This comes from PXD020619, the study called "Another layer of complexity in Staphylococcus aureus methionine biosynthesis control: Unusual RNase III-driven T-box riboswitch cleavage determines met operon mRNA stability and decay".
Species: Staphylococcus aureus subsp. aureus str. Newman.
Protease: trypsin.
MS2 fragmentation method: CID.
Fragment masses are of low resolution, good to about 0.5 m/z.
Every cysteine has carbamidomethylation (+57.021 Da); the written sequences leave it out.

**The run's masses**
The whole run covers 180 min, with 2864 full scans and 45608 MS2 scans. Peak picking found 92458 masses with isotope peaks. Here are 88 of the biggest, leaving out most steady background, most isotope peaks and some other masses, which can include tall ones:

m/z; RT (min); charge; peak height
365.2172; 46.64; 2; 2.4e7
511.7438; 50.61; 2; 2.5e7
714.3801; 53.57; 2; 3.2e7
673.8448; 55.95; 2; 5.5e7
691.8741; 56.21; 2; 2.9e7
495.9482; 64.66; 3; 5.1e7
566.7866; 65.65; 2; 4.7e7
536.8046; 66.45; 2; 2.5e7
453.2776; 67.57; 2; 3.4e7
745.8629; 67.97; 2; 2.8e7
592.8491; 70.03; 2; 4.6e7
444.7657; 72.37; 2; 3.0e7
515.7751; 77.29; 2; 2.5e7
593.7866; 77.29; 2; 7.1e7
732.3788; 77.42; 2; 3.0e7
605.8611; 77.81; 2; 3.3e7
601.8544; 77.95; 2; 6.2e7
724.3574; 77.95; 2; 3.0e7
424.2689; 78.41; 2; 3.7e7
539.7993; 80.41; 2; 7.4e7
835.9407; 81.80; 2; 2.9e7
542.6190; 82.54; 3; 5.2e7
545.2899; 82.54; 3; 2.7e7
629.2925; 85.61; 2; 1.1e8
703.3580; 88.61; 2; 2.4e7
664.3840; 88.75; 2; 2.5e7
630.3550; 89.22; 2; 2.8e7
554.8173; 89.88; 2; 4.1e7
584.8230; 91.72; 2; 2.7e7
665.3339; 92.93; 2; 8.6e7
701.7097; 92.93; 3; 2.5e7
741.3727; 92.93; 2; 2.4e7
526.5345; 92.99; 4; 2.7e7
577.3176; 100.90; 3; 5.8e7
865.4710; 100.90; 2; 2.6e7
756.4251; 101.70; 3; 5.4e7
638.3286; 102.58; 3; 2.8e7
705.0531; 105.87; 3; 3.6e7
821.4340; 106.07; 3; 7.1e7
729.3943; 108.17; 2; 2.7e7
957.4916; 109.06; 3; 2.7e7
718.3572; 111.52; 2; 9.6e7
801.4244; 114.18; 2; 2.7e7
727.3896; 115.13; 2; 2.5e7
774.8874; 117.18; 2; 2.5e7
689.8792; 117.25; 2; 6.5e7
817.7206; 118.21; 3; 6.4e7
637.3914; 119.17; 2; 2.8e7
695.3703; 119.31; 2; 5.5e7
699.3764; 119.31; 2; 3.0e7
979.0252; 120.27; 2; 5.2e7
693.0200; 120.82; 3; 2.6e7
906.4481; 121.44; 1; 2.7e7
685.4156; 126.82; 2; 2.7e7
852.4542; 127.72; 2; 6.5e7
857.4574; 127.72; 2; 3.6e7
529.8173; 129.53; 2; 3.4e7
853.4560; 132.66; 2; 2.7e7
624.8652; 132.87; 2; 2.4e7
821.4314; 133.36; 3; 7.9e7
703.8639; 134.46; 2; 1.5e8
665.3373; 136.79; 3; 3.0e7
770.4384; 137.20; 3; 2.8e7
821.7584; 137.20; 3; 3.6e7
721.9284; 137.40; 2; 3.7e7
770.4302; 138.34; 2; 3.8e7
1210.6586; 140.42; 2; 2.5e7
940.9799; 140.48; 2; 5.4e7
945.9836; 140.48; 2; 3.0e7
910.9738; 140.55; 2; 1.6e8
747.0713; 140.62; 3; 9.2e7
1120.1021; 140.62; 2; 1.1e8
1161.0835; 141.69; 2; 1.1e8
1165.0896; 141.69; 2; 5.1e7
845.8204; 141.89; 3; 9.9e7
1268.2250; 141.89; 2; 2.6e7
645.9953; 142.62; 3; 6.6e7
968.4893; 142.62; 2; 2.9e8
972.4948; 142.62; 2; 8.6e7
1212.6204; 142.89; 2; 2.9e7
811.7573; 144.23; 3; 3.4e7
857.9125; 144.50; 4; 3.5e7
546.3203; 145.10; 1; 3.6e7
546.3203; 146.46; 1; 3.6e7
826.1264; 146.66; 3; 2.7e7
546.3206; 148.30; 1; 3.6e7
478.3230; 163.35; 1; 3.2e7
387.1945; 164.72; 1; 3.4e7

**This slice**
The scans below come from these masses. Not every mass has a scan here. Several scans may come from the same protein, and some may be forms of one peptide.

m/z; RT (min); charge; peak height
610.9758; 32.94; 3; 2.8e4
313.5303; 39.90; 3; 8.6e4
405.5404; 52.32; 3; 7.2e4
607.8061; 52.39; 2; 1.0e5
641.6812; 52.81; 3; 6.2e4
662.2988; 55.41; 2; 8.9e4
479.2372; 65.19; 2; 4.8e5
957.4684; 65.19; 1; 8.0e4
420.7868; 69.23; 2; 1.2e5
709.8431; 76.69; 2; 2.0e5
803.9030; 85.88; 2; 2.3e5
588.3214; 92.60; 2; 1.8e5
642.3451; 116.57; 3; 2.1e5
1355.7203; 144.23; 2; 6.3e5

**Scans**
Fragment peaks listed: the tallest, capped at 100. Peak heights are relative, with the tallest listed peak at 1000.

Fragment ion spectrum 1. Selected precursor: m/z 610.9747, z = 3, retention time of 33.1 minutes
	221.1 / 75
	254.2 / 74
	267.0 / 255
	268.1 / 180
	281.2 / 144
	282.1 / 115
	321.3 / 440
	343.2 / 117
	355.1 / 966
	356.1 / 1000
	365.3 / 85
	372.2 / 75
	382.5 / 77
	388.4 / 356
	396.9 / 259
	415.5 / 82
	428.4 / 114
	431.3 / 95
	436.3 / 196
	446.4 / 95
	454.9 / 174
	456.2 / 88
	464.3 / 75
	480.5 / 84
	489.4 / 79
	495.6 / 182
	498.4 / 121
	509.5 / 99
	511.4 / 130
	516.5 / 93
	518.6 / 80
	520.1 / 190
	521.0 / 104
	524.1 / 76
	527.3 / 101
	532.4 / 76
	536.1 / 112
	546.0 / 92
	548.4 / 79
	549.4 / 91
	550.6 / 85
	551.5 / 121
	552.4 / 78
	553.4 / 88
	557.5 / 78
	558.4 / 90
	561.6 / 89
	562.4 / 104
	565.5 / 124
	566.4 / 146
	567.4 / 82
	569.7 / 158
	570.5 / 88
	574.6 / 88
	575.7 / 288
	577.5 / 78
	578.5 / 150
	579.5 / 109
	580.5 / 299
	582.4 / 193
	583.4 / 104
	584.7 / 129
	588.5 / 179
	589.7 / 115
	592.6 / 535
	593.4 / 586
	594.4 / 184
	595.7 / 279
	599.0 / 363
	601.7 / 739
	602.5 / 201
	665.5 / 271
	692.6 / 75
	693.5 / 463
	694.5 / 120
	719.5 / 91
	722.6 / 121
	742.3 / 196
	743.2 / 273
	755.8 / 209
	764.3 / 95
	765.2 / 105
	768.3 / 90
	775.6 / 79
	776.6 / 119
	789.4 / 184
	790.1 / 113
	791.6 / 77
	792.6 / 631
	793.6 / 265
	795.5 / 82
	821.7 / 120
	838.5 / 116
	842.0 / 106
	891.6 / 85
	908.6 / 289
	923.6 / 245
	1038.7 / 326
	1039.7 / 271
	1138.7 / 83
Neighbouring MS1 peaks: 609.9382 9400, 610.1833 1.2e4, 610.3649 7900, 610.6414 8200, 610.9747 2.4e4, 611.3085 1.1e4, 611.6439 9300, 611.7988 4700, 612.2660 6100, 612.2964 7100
Putative peptide: SR(+10.01)PQTIVMDQNDDK(+8.01)R(+10.01)
Posterior probability: 99%
Source protein: NERD domain-containing protein (NWMN_1679, A0A0H3K8W5)
Annotated peaks: 321.3 -> y2 +K(+8.01)R(+10.01) | 436.3 -> y3 +D | 551.5 -> y4 +D | 665.5 -> y5 +N | 908.6 -> y7 +DQ | 454.9 -> y7^2+ | 1138.7 -> y9 +VM | 254.2 -> b2 +SR(+10.01) | 580.5 -> b5 +PQT | 693.5 -> b6 +I | 792.6 -> b7 +V | 396.9 -> b7^2+ | 923.6 -> b8 +M | 1038.7 -> b9 +D | 520.1 -> b9^2+ | 776.6 -> y6-17 | 562.4 -> b5-18 | 694.5 -> b6 13C | 1039.7 -> b9 13C

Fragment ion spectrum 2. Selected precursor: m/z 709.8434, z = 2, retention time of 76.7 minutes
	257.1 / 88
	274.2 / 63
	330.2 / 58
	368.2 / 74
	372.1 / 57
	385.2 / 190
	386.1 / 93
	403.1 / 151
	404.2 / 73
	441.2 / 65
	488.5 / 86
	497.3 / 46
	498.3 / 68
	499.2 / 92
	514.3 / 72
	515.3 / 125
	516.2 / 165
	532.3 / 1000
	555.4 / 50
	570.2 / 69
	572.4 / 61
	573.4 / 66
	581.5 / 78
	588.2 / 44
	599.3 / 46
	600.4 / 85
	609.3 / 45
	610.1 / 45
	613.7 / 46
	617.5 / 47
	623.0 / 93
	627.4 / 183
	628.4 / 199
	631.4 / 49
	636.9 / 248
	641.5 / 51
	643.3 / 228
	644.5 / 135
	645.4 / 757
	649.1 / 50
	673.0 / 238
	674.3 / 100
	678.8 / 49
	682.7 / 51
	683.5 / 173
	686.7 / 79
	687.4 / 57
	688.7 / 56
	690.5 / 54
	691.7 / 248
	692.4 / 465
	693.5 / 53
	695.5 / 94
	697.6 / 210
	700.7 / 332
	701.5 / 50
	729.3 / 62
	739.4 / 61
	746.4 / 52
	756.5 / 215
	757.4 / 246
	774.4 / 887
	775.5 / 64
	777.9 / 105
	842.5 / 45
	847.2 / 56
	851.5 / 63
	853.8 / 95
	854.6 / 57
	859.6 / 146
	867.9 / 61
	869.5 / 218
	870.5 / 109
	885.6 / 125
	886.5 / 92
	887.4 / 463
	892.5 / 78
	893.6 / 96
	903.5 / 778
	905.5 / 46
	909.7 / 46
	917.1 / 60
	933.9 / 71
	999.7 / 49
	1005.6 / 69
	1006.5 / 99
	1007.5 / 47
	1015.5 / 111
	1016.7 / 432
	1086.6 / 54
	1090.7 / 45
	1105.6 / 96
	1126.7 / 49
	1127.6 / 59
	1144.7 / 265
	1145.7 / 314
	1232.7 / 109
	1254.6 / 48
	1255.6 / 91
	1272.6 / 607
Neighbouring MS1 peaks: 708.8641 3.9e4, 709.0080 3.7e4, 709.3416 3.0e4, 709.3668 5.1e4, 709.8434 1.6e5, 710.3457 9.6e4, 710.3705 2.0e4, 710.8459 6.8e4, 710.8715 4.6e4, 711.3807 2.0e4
Putative peptide: WSELEEIKEQQ
Posterior probability: 99%
Source protein: ABC transporter, ATP-binding protein (NWMN_0688, A0A0H3K7H8)
Annotated peaks: 404.2 -> y3 +EQQ | 532.3 -> y4 +K | 645.4 -> y5 +I | 774.4 -> y6 +E | 903.5 -> y7 +E | 1016.7 -> y8 +L | 1145.7 -> y9 +E | 1232.7 -> y10 +S | 274.2 -> b2 +WS | 403.1 -> b3 +E | 516.2 -> b4 +L | 887.4 -> b7 +EEI | 1015.5 -> b8 +K | 1144.7 -> b9 +E | 1272.6 -> b10 +Q | 636.9 -> b10^2+ | 257.1 -> y2-18 | 514.3 -> y4-18 | 515.3 -> y4-17 | 628.4 -> y5-17 | 757.4 -> y6-17 | 385.2 -> b3-18 | 498.3 -> b4-18 | 1254.6 -> b10-18 | 1255.6 -> b10-17 | 627.4 -> y5-18 or b5-18 | 756.5 -> y6-18 or b6-18 | 700.7 -> parent-18^2+ | 775.5 -> y6 13C

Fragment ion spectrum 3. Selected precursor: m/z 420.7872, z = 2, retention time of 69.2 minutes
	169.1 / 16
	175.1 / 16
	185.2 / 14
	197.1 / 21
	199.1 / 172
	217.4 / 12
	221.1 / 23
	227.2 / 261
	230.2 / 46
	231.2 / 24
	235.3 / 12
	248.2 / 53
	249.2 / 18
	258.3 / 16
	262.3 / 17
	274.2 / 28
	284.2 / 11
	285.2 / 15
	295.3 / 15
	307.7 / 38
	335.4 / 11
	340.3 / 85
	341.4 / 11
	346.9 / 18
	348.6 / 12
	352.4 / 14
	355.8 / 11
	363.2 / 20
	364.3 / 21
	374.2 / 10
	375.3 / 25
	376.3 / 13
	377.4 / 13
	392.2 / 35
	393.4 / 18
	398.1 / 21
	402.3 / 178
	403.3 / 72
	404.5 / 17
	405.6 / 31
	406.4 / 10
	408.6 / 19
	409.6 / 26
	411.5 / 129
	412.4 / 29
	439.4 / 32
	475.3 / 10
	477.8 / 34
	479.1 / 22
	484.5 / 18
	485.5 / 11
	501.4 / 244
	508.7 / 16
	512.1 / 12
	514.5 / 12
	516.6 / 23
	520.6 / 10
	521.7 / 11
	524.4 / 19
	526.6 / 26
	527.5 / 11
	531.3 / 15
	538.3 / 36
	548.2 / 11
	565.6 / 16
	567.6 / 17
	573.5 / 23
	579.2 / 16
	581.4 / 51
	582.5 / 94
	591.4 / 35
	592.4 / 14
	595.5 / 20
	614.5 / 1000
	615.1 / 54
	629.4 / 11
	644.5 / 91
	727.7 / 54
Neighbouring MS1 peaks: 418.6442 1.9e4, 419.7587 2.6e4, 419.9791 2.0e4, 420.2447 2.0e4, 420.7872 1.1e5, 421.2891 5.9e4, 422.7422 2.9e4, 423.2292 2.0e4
Putative peptide: ILLVQVR
Posterior probability: 99%
Source protein: MutT domain containing protein (NWMN_0431, A0A0H3KEH0)
Annotated peaks: 274.2 -> y2 +VR | 402.3 -> y3 +Q | 501.4 -> y4 +V | 614.5 -> y5 +L | 727.7 -> y6 +L | 364.3 -> y6^2+ | 227.2 -> b2 +IL | 340.3 -> b3 +L | 439.4 -> b4 +V | 199.1 -> a2

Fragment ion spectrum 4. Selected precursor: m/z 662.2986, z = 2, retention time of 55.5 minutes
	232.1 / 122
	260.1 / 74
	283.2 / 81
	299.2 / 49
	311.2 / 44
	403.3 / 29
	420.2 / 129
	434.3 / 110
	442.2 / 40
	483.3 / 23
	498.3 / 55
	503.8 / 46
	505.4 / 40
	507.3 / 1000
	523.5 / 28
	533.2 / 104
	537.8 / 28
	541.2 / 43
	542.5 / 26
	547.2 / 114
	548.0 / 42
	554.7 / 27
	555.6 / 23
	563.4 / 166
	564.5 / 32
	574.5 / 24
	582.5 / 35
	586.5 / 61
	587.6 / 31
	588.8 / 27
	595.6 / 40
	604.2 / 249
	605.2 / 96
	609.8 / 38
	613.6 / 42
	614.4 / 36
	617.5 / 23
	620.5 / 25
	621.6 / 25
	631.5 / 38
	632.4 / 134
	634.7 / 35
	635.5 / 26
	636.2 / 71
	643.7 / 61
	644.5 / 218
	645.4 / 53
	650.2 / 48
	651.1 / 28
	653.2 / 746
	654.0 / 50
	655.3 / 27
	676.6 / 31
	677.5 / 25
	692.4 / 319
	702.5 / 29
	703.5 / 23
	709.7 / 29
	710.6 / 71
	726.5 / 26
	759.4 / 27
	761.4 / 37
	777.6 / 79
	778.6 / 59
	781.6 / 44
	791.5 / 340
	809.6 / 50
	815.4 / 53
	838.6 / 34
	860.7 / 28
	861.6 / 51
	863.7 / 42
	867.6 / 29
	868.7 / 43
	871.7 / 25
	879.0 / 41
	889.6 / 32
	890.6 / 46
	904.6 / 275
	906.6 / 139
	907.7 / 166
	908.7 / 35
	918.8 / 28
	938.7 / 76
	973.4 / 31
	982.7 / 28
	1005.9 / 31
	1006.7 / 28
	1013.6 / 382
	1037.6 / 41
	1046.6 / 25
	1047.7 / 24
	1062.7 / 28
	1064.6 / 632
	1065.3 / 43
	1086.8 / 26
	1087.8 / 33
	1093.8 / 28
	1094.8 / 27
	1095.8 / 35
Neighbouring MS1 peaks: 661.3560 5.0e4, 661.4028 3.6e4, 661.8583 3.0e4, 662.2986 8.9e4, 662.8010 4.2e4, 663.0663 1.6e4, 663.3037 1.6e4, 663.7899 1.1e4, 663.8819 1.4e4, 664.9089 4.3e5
Putative peptide: CVCLVEETADK
Posterior probability: 99%
Source protein: MutT domain containing protein (NWMN_0431, A0A0H3KEH0)
Annotated peaks: 434.3 -> y4 | 563.4 -> y5 +E | 692.4 -> y6 +E | 791.5 -> y7 +V | 904.6 -> y8 +L | 1064.6 -> y9 +C | 260.1 -> b2 +CV | 420.2 -> b3 +C | 632.4 -> b5 +LV | 761.4 -> b6 +E | 973.4 -> b8-18 | 232.1 -> a2 | 533.2 -> b4 or y9^2+ | 653.2 -> parent-18^2+ | 564.5 -> y5 13C

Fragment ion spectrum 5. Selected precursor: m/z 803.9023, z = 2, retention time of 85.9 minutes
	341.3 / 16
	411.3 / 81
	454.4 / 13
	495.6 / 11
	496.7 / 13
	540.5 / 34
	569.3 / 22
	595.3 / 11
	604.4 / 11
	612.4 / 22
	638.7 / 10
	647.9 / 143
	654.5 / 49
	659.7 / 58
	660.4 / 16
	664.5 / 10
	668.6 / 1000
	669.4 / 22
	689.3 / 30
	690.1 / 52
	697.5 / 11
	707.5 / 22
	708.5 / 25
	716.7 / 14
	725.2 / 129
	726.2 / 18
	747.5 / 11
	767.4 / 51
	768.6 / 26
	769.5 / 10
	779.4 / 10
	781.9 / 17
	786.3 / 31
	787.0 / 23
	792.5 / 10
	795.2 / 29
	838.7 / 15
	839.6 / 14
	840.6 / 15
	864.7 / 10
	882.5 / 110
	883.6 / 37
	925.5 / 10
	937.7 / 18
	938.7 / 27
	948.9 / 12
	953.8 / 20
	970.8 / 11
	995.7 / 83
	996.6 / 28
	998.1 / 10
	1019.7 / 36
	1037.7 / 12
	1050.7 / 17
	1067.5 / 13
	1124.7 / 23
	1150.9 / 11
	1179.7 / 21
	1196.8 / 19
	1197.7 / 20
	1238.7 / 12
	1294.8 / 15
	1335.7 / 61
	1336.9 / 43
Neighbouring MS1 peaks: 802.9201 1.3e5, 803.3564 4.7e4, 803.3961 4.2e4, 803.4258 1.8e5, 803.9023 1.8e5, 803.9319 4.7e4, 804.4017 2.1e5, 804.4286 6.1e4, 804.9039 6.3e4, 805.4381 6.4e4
Putative peptide: TGLPNELDLNEPER(+10.01)
Posterior probability: 99%
Source protein: Lipoyl synthase (lipA, A6QFD6)
Annotated peaks: 411.3 -> y3 +PER(+10.01) | 540.5 -> y4 +E | 654.5 -> y5 +N | 767.4 -> y6 +L | 882.5 -> y7 +D | 995.7 -> y8 +L | 1124.7 -> y9 +E | 1335.7 -> y11 +PN | 668.6 -> y11^2+ | 725.2 -> y12^2+ +L | 612.4 -> b6 | 707.5 -> b7-18 | 708.5 -> b7-17 | 1179.7 -> b11-17 | 768.6 -> y6 13C | 883.6 -> y7 13C | 996.6 -> y8 13C | 1336.9 -> y11 13C

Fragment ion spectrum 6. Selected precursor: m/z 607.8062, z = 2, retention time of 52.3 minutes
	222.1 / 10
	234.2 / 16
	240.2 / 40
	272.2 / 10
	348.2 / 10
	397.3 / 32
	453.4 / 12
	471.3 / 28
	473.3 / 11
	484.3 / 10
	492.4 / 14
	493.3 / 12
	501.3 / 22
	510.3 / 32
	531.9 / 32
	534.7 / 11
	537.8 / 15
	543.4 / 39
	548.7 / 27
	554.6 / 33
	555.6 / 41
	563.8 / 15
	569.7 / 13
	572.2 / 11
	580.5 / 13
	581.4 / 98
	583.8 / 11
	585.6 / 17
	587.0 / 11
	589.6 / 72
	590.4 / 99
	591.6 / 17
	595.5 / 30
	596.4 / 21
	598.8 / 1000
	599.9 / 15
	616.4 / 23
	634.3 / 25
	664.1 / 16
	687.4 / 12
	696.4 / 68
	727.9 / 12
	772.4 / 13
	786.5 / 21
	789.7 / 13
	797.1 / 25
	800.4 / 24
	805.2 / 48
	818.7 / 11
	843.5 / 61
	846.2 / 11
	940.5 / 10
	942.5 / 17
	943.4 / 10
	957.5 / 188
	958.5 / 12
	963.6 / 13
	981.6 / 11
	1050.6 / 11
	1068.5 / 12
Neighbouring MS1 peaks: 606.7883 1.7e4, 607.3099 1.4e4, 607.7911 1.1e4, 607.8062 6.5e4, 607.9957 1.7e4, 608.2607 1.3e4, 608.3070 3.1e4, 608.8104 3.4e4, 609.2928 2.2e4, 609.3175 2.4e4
Putative peptide: EKNFDALYSK
Posterior probability: 99%
Source protein: Glyoxalase family protein (NWMN_1416, A0A0H3K8N6)
Annotated peaks: 397.3 -> y3 +YSK | 510.3 -> y4 +L | 581.4 -> y5 +A | 696.4 -> y6 +D | 843.5 -> y7 +F | 957.5 -> y8 +N | 543.4 -> y9^2+ +K | 634.3 -> b5 | 240.2 -> b2-18 | 501.3 -> b4-18 | 616.4 -> b5-18 | 800.4 -> b7-18 | 598.8 -> parent-18^2+ | 958.5 -> y8 13C

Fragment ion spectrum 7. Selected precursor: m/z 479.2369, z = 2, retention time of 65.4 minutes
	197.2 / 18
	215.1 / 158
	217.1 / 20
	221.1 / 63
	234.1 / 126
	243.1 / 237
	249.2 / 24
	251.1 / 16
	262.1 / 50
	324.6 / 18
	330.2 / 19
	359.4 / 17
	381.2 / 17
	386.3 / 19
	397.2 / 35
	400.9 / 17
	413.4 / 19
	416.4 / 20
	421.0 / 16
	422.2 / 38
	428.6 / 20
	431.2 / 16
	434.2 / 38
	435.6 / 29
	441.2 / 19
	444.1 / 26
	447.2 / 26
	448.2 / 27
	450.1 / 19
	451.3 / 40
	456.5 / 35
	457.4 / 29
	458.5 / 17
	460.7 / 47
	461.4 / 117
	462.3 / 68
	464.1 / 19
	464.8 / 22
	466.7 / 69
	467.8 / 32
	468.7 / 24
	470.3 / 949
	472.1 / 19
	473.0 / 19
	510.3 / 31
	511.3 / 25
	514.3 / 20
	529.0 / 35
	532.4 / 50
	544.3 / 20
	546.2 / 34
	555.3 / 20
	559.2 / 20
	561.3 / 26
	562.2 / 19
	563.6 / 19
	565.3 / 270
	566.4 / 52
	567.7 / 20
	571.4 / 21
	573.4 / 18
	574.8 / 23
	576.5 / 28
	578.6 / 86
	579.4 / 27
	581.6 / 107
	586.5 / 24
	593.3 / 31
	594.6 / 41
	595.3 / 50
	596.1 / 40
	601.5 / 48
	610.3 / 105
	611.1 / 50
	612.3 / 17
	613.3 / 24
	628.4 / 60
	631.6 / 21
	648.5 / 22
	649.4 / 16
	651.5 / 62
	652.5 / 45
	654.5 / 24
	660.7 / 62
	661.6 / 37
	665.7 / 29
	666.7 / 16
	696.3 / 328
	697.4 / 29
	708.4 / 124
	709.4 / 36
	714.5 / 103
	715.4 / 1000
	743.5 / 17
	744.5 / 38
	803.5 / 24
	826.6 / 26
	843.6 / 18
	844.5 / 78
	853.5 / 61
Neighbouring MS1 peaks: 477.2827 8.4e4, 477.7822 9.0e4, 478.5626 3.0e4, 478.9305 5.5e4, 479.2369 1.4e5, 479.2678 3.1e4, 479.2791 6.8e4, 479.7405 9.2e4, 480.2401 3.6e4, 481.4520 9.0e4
Against scan 6, the neutral mass is about 257.14 Da lighter. Recurring here: scan 6's y3, y4, y5 and y6.
Putative peptide: NFDALYSK
Posterior probability: 98%
Source protein: Glyoxalase family protein (NWMN_1416, A0A0H3K8N6)
Annotated peaks: 397.2 -> y3 +YSK | 510.3 -> y4 +L | 581.6 -> y5 +A | 696.3 -> y6 +D | 262.1 -> b2 +NF | 448.2 -> b4 +DA | 561.3 -> b5 +L | 217.1 -> y2-17 | 544.3 -> b5-17 | 234.1 -> y2 or a2 | 470.3 -> parent-18^2+ | 697.4 -> y6 13C

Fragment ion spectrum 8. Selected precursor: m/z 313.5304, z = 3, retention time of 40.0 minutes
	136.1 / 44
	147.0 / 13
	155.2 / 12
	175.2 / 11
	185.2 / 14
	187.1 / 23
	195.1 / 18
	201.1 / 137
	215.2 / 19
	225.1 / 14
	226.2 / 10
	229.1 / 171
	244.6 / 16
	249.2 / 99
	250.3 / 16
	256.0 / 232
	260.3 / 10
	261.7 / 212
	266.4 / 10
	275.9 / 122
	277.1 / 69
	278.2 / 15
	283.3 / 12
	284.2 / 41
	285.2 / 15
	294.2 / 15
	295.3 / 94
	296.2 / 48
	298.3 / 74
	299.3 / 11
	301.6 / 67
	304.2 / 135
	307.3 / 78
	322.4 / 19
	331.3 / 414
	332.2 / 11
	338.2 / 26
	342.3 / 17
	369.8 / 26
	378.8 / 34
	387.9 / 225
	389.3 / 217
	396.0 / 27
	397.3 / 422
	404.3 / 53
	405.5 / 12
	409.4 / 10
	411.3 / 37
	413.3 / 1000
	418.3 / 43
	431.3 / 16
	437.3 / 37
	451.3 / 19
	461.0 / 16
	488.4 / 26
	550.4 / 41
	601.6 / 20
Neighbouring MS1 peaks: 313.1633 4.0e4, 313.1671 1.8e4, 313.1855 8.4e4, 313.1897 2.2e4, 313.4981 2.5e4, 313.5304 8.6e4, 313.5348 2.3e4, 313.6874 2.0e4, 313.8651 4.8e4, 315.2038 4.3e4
Putative peptide: ISHLVLTR
Posterior probability: 65%
Runners-up: ISHIVLTR, probability 30%
Mass alone cannot separate the I and L versions.
Source protein: NERD domain-containing protein (NWMN_1679, A0A0H3K8W5)
Annotated peaks (first sequence): 389.3 -> y3 +LTR | 488.4 -> y4 +V | 369.8 -> y6^2+ +HL | 413.3 -> y7^2+ +S | 201.1 -> b2 +IS | 338.2 -> b3 +H | 550.4 -> b5 +LV

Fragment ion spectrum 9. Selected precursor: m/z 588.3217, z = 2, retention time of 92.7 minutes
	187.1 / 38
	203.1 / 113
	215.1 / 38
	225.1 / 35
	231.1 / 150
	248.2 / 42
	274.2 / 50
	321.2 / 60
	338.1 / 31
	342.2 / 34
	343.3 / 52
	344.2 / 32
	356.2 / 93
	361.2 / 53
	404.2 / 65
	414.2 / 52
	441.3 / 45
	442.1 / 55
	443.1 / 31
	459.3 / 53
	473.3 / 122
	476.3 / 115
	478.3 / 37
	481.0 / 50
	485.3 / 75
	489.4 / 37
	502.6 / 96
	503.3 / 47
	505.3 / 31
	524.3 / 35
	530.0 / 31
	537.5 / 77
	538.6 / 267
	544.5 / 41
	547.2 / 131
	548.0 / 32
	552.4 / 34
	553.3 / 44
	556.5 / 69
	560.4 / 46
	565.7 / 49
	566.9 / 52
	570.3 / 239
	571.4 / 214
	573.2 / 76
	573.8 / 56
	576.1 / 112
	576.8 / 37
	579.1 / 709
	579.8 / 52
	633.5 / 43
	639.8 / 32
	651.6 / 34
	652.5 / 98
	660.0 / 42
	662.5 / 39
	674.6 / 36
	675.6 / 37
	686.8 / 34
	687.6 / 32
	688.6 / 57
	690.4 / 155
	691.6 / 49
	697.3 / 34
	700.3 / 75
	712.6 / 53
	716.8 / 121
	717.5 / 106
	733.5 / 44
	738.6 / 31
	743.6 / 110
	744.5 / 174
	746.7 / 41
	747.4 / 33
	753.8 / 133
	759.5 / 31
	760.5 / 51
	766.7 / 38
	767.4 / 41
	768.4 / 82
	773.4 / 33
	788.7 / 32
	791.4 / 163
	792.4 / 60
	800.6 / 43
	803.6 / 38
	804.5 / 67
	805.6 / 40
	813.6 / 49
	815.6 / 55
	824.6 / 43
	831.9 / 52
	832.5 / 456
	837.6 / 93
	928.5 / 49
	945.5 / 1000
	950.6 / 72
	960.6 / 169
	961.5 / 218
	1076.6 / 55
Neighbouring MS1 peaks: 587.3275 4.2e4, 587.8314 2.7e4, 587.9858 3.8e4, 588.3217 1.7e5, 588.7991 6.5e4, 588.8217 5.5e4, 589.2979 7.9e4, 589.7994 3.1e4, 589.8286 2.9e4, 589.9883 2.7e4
Putative peptide: VMLDQIDLTK
Posterior probability: 99%
Source protein: 5' nucleotidase family protein (NWMN_0894, A0A0H3K7Y8)
Annotated peaks: 248.2 -> y2 +TK | 361.2 -> y3 +L | 476.3 -> y4 +D | 717.5 -> y6 +QI | 832.5 -> y7 +D | 945.5 -> y8 +L | 473.3 -> y8^2+ | 1076.6 -> y9 +M | 231.1 -> b2 +VM | 441.3 -> b4-18 | 570.3 -> b5-17 | 203.1 -> a2 | 579.1 -> parent-18^2+

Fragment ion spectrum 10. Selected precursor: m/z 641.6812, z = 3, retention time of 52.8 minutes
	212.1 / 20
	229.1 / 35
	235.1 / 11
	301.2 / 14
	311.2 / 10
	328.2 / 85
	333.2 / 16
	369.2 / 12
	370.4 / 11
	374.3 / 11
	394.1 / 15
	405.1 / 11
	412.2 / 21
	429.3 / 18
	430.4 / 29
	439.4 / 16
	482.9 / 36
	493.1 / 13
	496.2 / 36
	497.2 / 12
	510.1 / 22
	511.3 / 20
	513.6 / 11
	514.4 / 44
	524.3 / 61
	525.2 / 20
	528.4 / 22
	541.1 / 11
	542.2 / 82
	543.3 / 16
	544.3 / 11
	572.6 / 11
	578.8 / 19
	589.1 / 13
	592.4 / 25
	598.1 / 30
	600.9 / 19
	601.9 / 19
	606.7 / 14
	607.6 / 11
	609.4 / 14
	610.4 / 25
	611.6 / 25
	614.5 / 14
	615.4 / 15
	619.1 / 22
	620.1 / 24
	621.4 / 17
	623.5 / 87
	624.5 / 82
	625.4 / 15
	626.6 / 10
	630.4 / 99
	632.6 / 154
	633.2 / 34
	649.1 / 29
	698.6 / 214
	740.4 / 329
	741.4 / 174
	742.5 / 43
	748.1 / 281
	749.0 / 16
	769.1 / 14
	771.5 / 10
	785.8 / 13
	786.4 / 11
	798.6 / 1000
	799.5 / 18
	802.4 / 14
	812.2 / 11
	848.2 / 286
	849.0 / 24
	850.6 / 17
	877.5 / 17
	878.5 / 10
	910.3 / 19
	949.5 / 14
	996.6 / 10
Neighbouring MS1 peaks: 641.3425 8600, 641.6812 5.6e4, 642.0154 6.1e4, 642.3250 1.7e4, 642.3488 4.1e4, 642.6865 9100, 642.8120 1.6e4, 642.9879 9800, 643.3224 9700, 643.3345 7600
Putative peptide: NNVTVVPNSNINKVEPGK
Posterior probability: 99%
Source protein: Type II NADH:quinone oxidoreductase (NWMN_0809, A0A0H3K7R5)
Annotated peaks: 430.4 -> y4 | 649.1 -> y12^2+ | 698.6 -> y13^2+ +V | 748.1 -> y14^2+ +V | 798.6 -> y15^2+ +T | 848.2 -> y16^2+ +V | 229.1 -> b2 +NN | 328.2 -> b3 +V | 528.4 -> b5 +TV | 610.4 -> b6-17

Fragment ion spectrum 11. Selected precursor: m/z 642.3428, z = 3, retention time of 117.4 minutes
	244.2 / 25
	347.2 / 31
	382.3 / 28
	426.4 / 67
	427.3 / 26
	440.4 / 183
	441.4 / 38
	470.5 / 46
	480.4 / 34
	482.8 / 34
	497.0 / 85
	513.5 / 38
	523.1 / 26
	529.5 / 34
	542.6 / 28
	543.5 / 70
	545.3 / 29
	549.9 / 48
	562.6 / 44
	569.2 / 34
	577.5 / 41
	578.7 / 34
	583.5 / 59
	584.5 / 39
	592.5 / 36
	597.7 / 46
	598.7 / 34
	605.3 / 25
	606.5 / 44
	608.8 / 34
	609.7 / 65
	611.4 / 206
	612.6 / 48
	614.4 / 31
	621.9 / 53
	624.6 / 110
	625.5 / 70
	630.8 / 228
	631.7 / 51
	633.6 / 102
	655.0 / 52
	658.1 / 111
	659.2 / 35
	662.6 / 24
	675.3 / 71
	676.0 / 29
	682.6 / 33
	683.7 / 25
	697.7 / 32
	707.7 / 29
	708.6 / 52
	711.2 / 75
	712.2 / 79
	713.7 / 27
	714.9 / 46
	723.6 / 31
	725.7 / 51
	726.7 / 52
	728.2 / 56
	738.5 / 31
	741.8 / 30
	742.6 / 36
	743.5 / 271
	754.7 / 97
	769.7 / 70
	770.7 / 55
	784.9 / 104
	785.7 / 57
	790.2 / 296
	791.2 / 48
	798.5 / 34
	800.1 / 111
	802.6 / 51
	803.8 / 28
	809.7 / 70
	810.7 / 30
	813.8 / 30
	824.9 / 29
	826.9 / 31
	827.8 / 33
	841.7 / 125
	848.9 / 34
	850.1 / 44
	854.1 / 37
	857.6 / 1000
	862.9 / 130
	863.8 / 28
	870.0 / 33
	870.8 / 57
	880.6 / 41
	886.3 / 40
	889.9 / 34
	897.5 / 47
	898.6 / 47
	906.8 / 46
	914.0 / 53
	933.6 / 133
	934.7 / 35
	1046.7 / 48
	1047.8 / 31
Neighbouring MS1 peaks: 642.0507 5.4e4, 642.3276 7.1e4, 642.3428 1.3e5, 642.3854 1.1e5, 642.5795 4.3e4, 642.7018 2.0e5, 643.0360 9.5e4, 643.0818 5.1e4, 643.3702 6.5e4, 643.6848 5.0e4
Putative peptide: IRPEDMHIMANIFLPK
Posterior probability: 99%
Source protein: NERD domain-containing protein (NWMN_1679, A0A0H3K8W5)
Annotated peaks: 244.2 -> y2 +PK | 802.6 -> y7 | 933.6 -> y8 +M | 1046.7 -> y9 +I | 658.1 -> y11^2+ +MH | 611.4 -> b5 | 440.4 -> b7^2+ +MH | 497.0 -> b8^2+ +I | 784.9 -> b13^2+ | 841.7 -> b14^2+ +L | 612.6 -> b5 13C | 934.7 -> y8 13C | 1047.8 -> y9 13C

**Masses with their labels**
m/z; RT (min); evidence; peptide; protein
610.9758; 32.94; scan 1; SR(+10.01)PQTIVMDQNDDK(+8.01)R(+10.01); NERD domain-containing protein (A0A0H3K8W5)
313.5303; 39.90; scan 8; ISHLVLTR (I or L uncertain); NERD domain-containing protein (A0A0H3K8W5)
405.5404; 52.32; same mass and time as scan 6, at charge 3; EKNFDALYSK; Glyoxalase family protein (A0A0H3K8N6)
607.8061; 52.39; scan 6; EKNFDALYSK; Glyoxalase family protein (A0A0H3K8N6)
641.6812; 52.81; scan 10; NNVTVVPNSNINKVEPGK; Type II NADH:quinone oxidoreductase (A0A0H3K7R5)
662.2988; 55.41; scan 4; CVCLVEETADK; MutT domain containing protein (A0A0H3KEH0)
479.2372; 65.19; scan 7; NFDALYSK; Glyoxalase family protein (A0A0H3K8N6)
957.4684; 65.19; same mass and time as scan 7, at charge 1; NFDALYSK; Glyoxalase family protein (A0A0H3K8N6)
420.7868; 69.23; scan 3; ILLVQVR; MutT domain containing protein (A0A0H3KEH0)
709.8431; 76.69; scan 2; WSELEEIKEQQ; ABC transporter, ATP-binding protein (A0A0H3K7H8)
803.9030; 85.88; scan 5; TGLPNELDLNEPER(+10.01); lipA
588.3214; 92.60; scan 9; VMLDQIDLTK; 5' nucleotidase family protein (A0A0H3K7Y8)
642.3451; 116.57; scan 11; IRPEDMHIMANIFLPK; NERD domain-containing protein (A0A0H3K8W5)
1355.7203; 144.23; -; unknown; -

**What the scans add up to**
- Scans 1, 8 and 11: 3 peptides of NERD domain-containing protein (NWMN_1679, A0A0H3K8W5). These scans cover residues 119-134, 143-150 and 192-206 of its 302 residues.
- Scans 3 and 4: 2 peptides of MutT domain containing protein (NWMN_0431, A0A0H3KEH0). These scans cover residues 7-24 of its 134 residues.
- Scans 6 and 7: 2 peptides of Glyoxalase family protein (NWMN_1416, A0A0H3K8N6). These scans cover residues 80-89 of its 123 residues.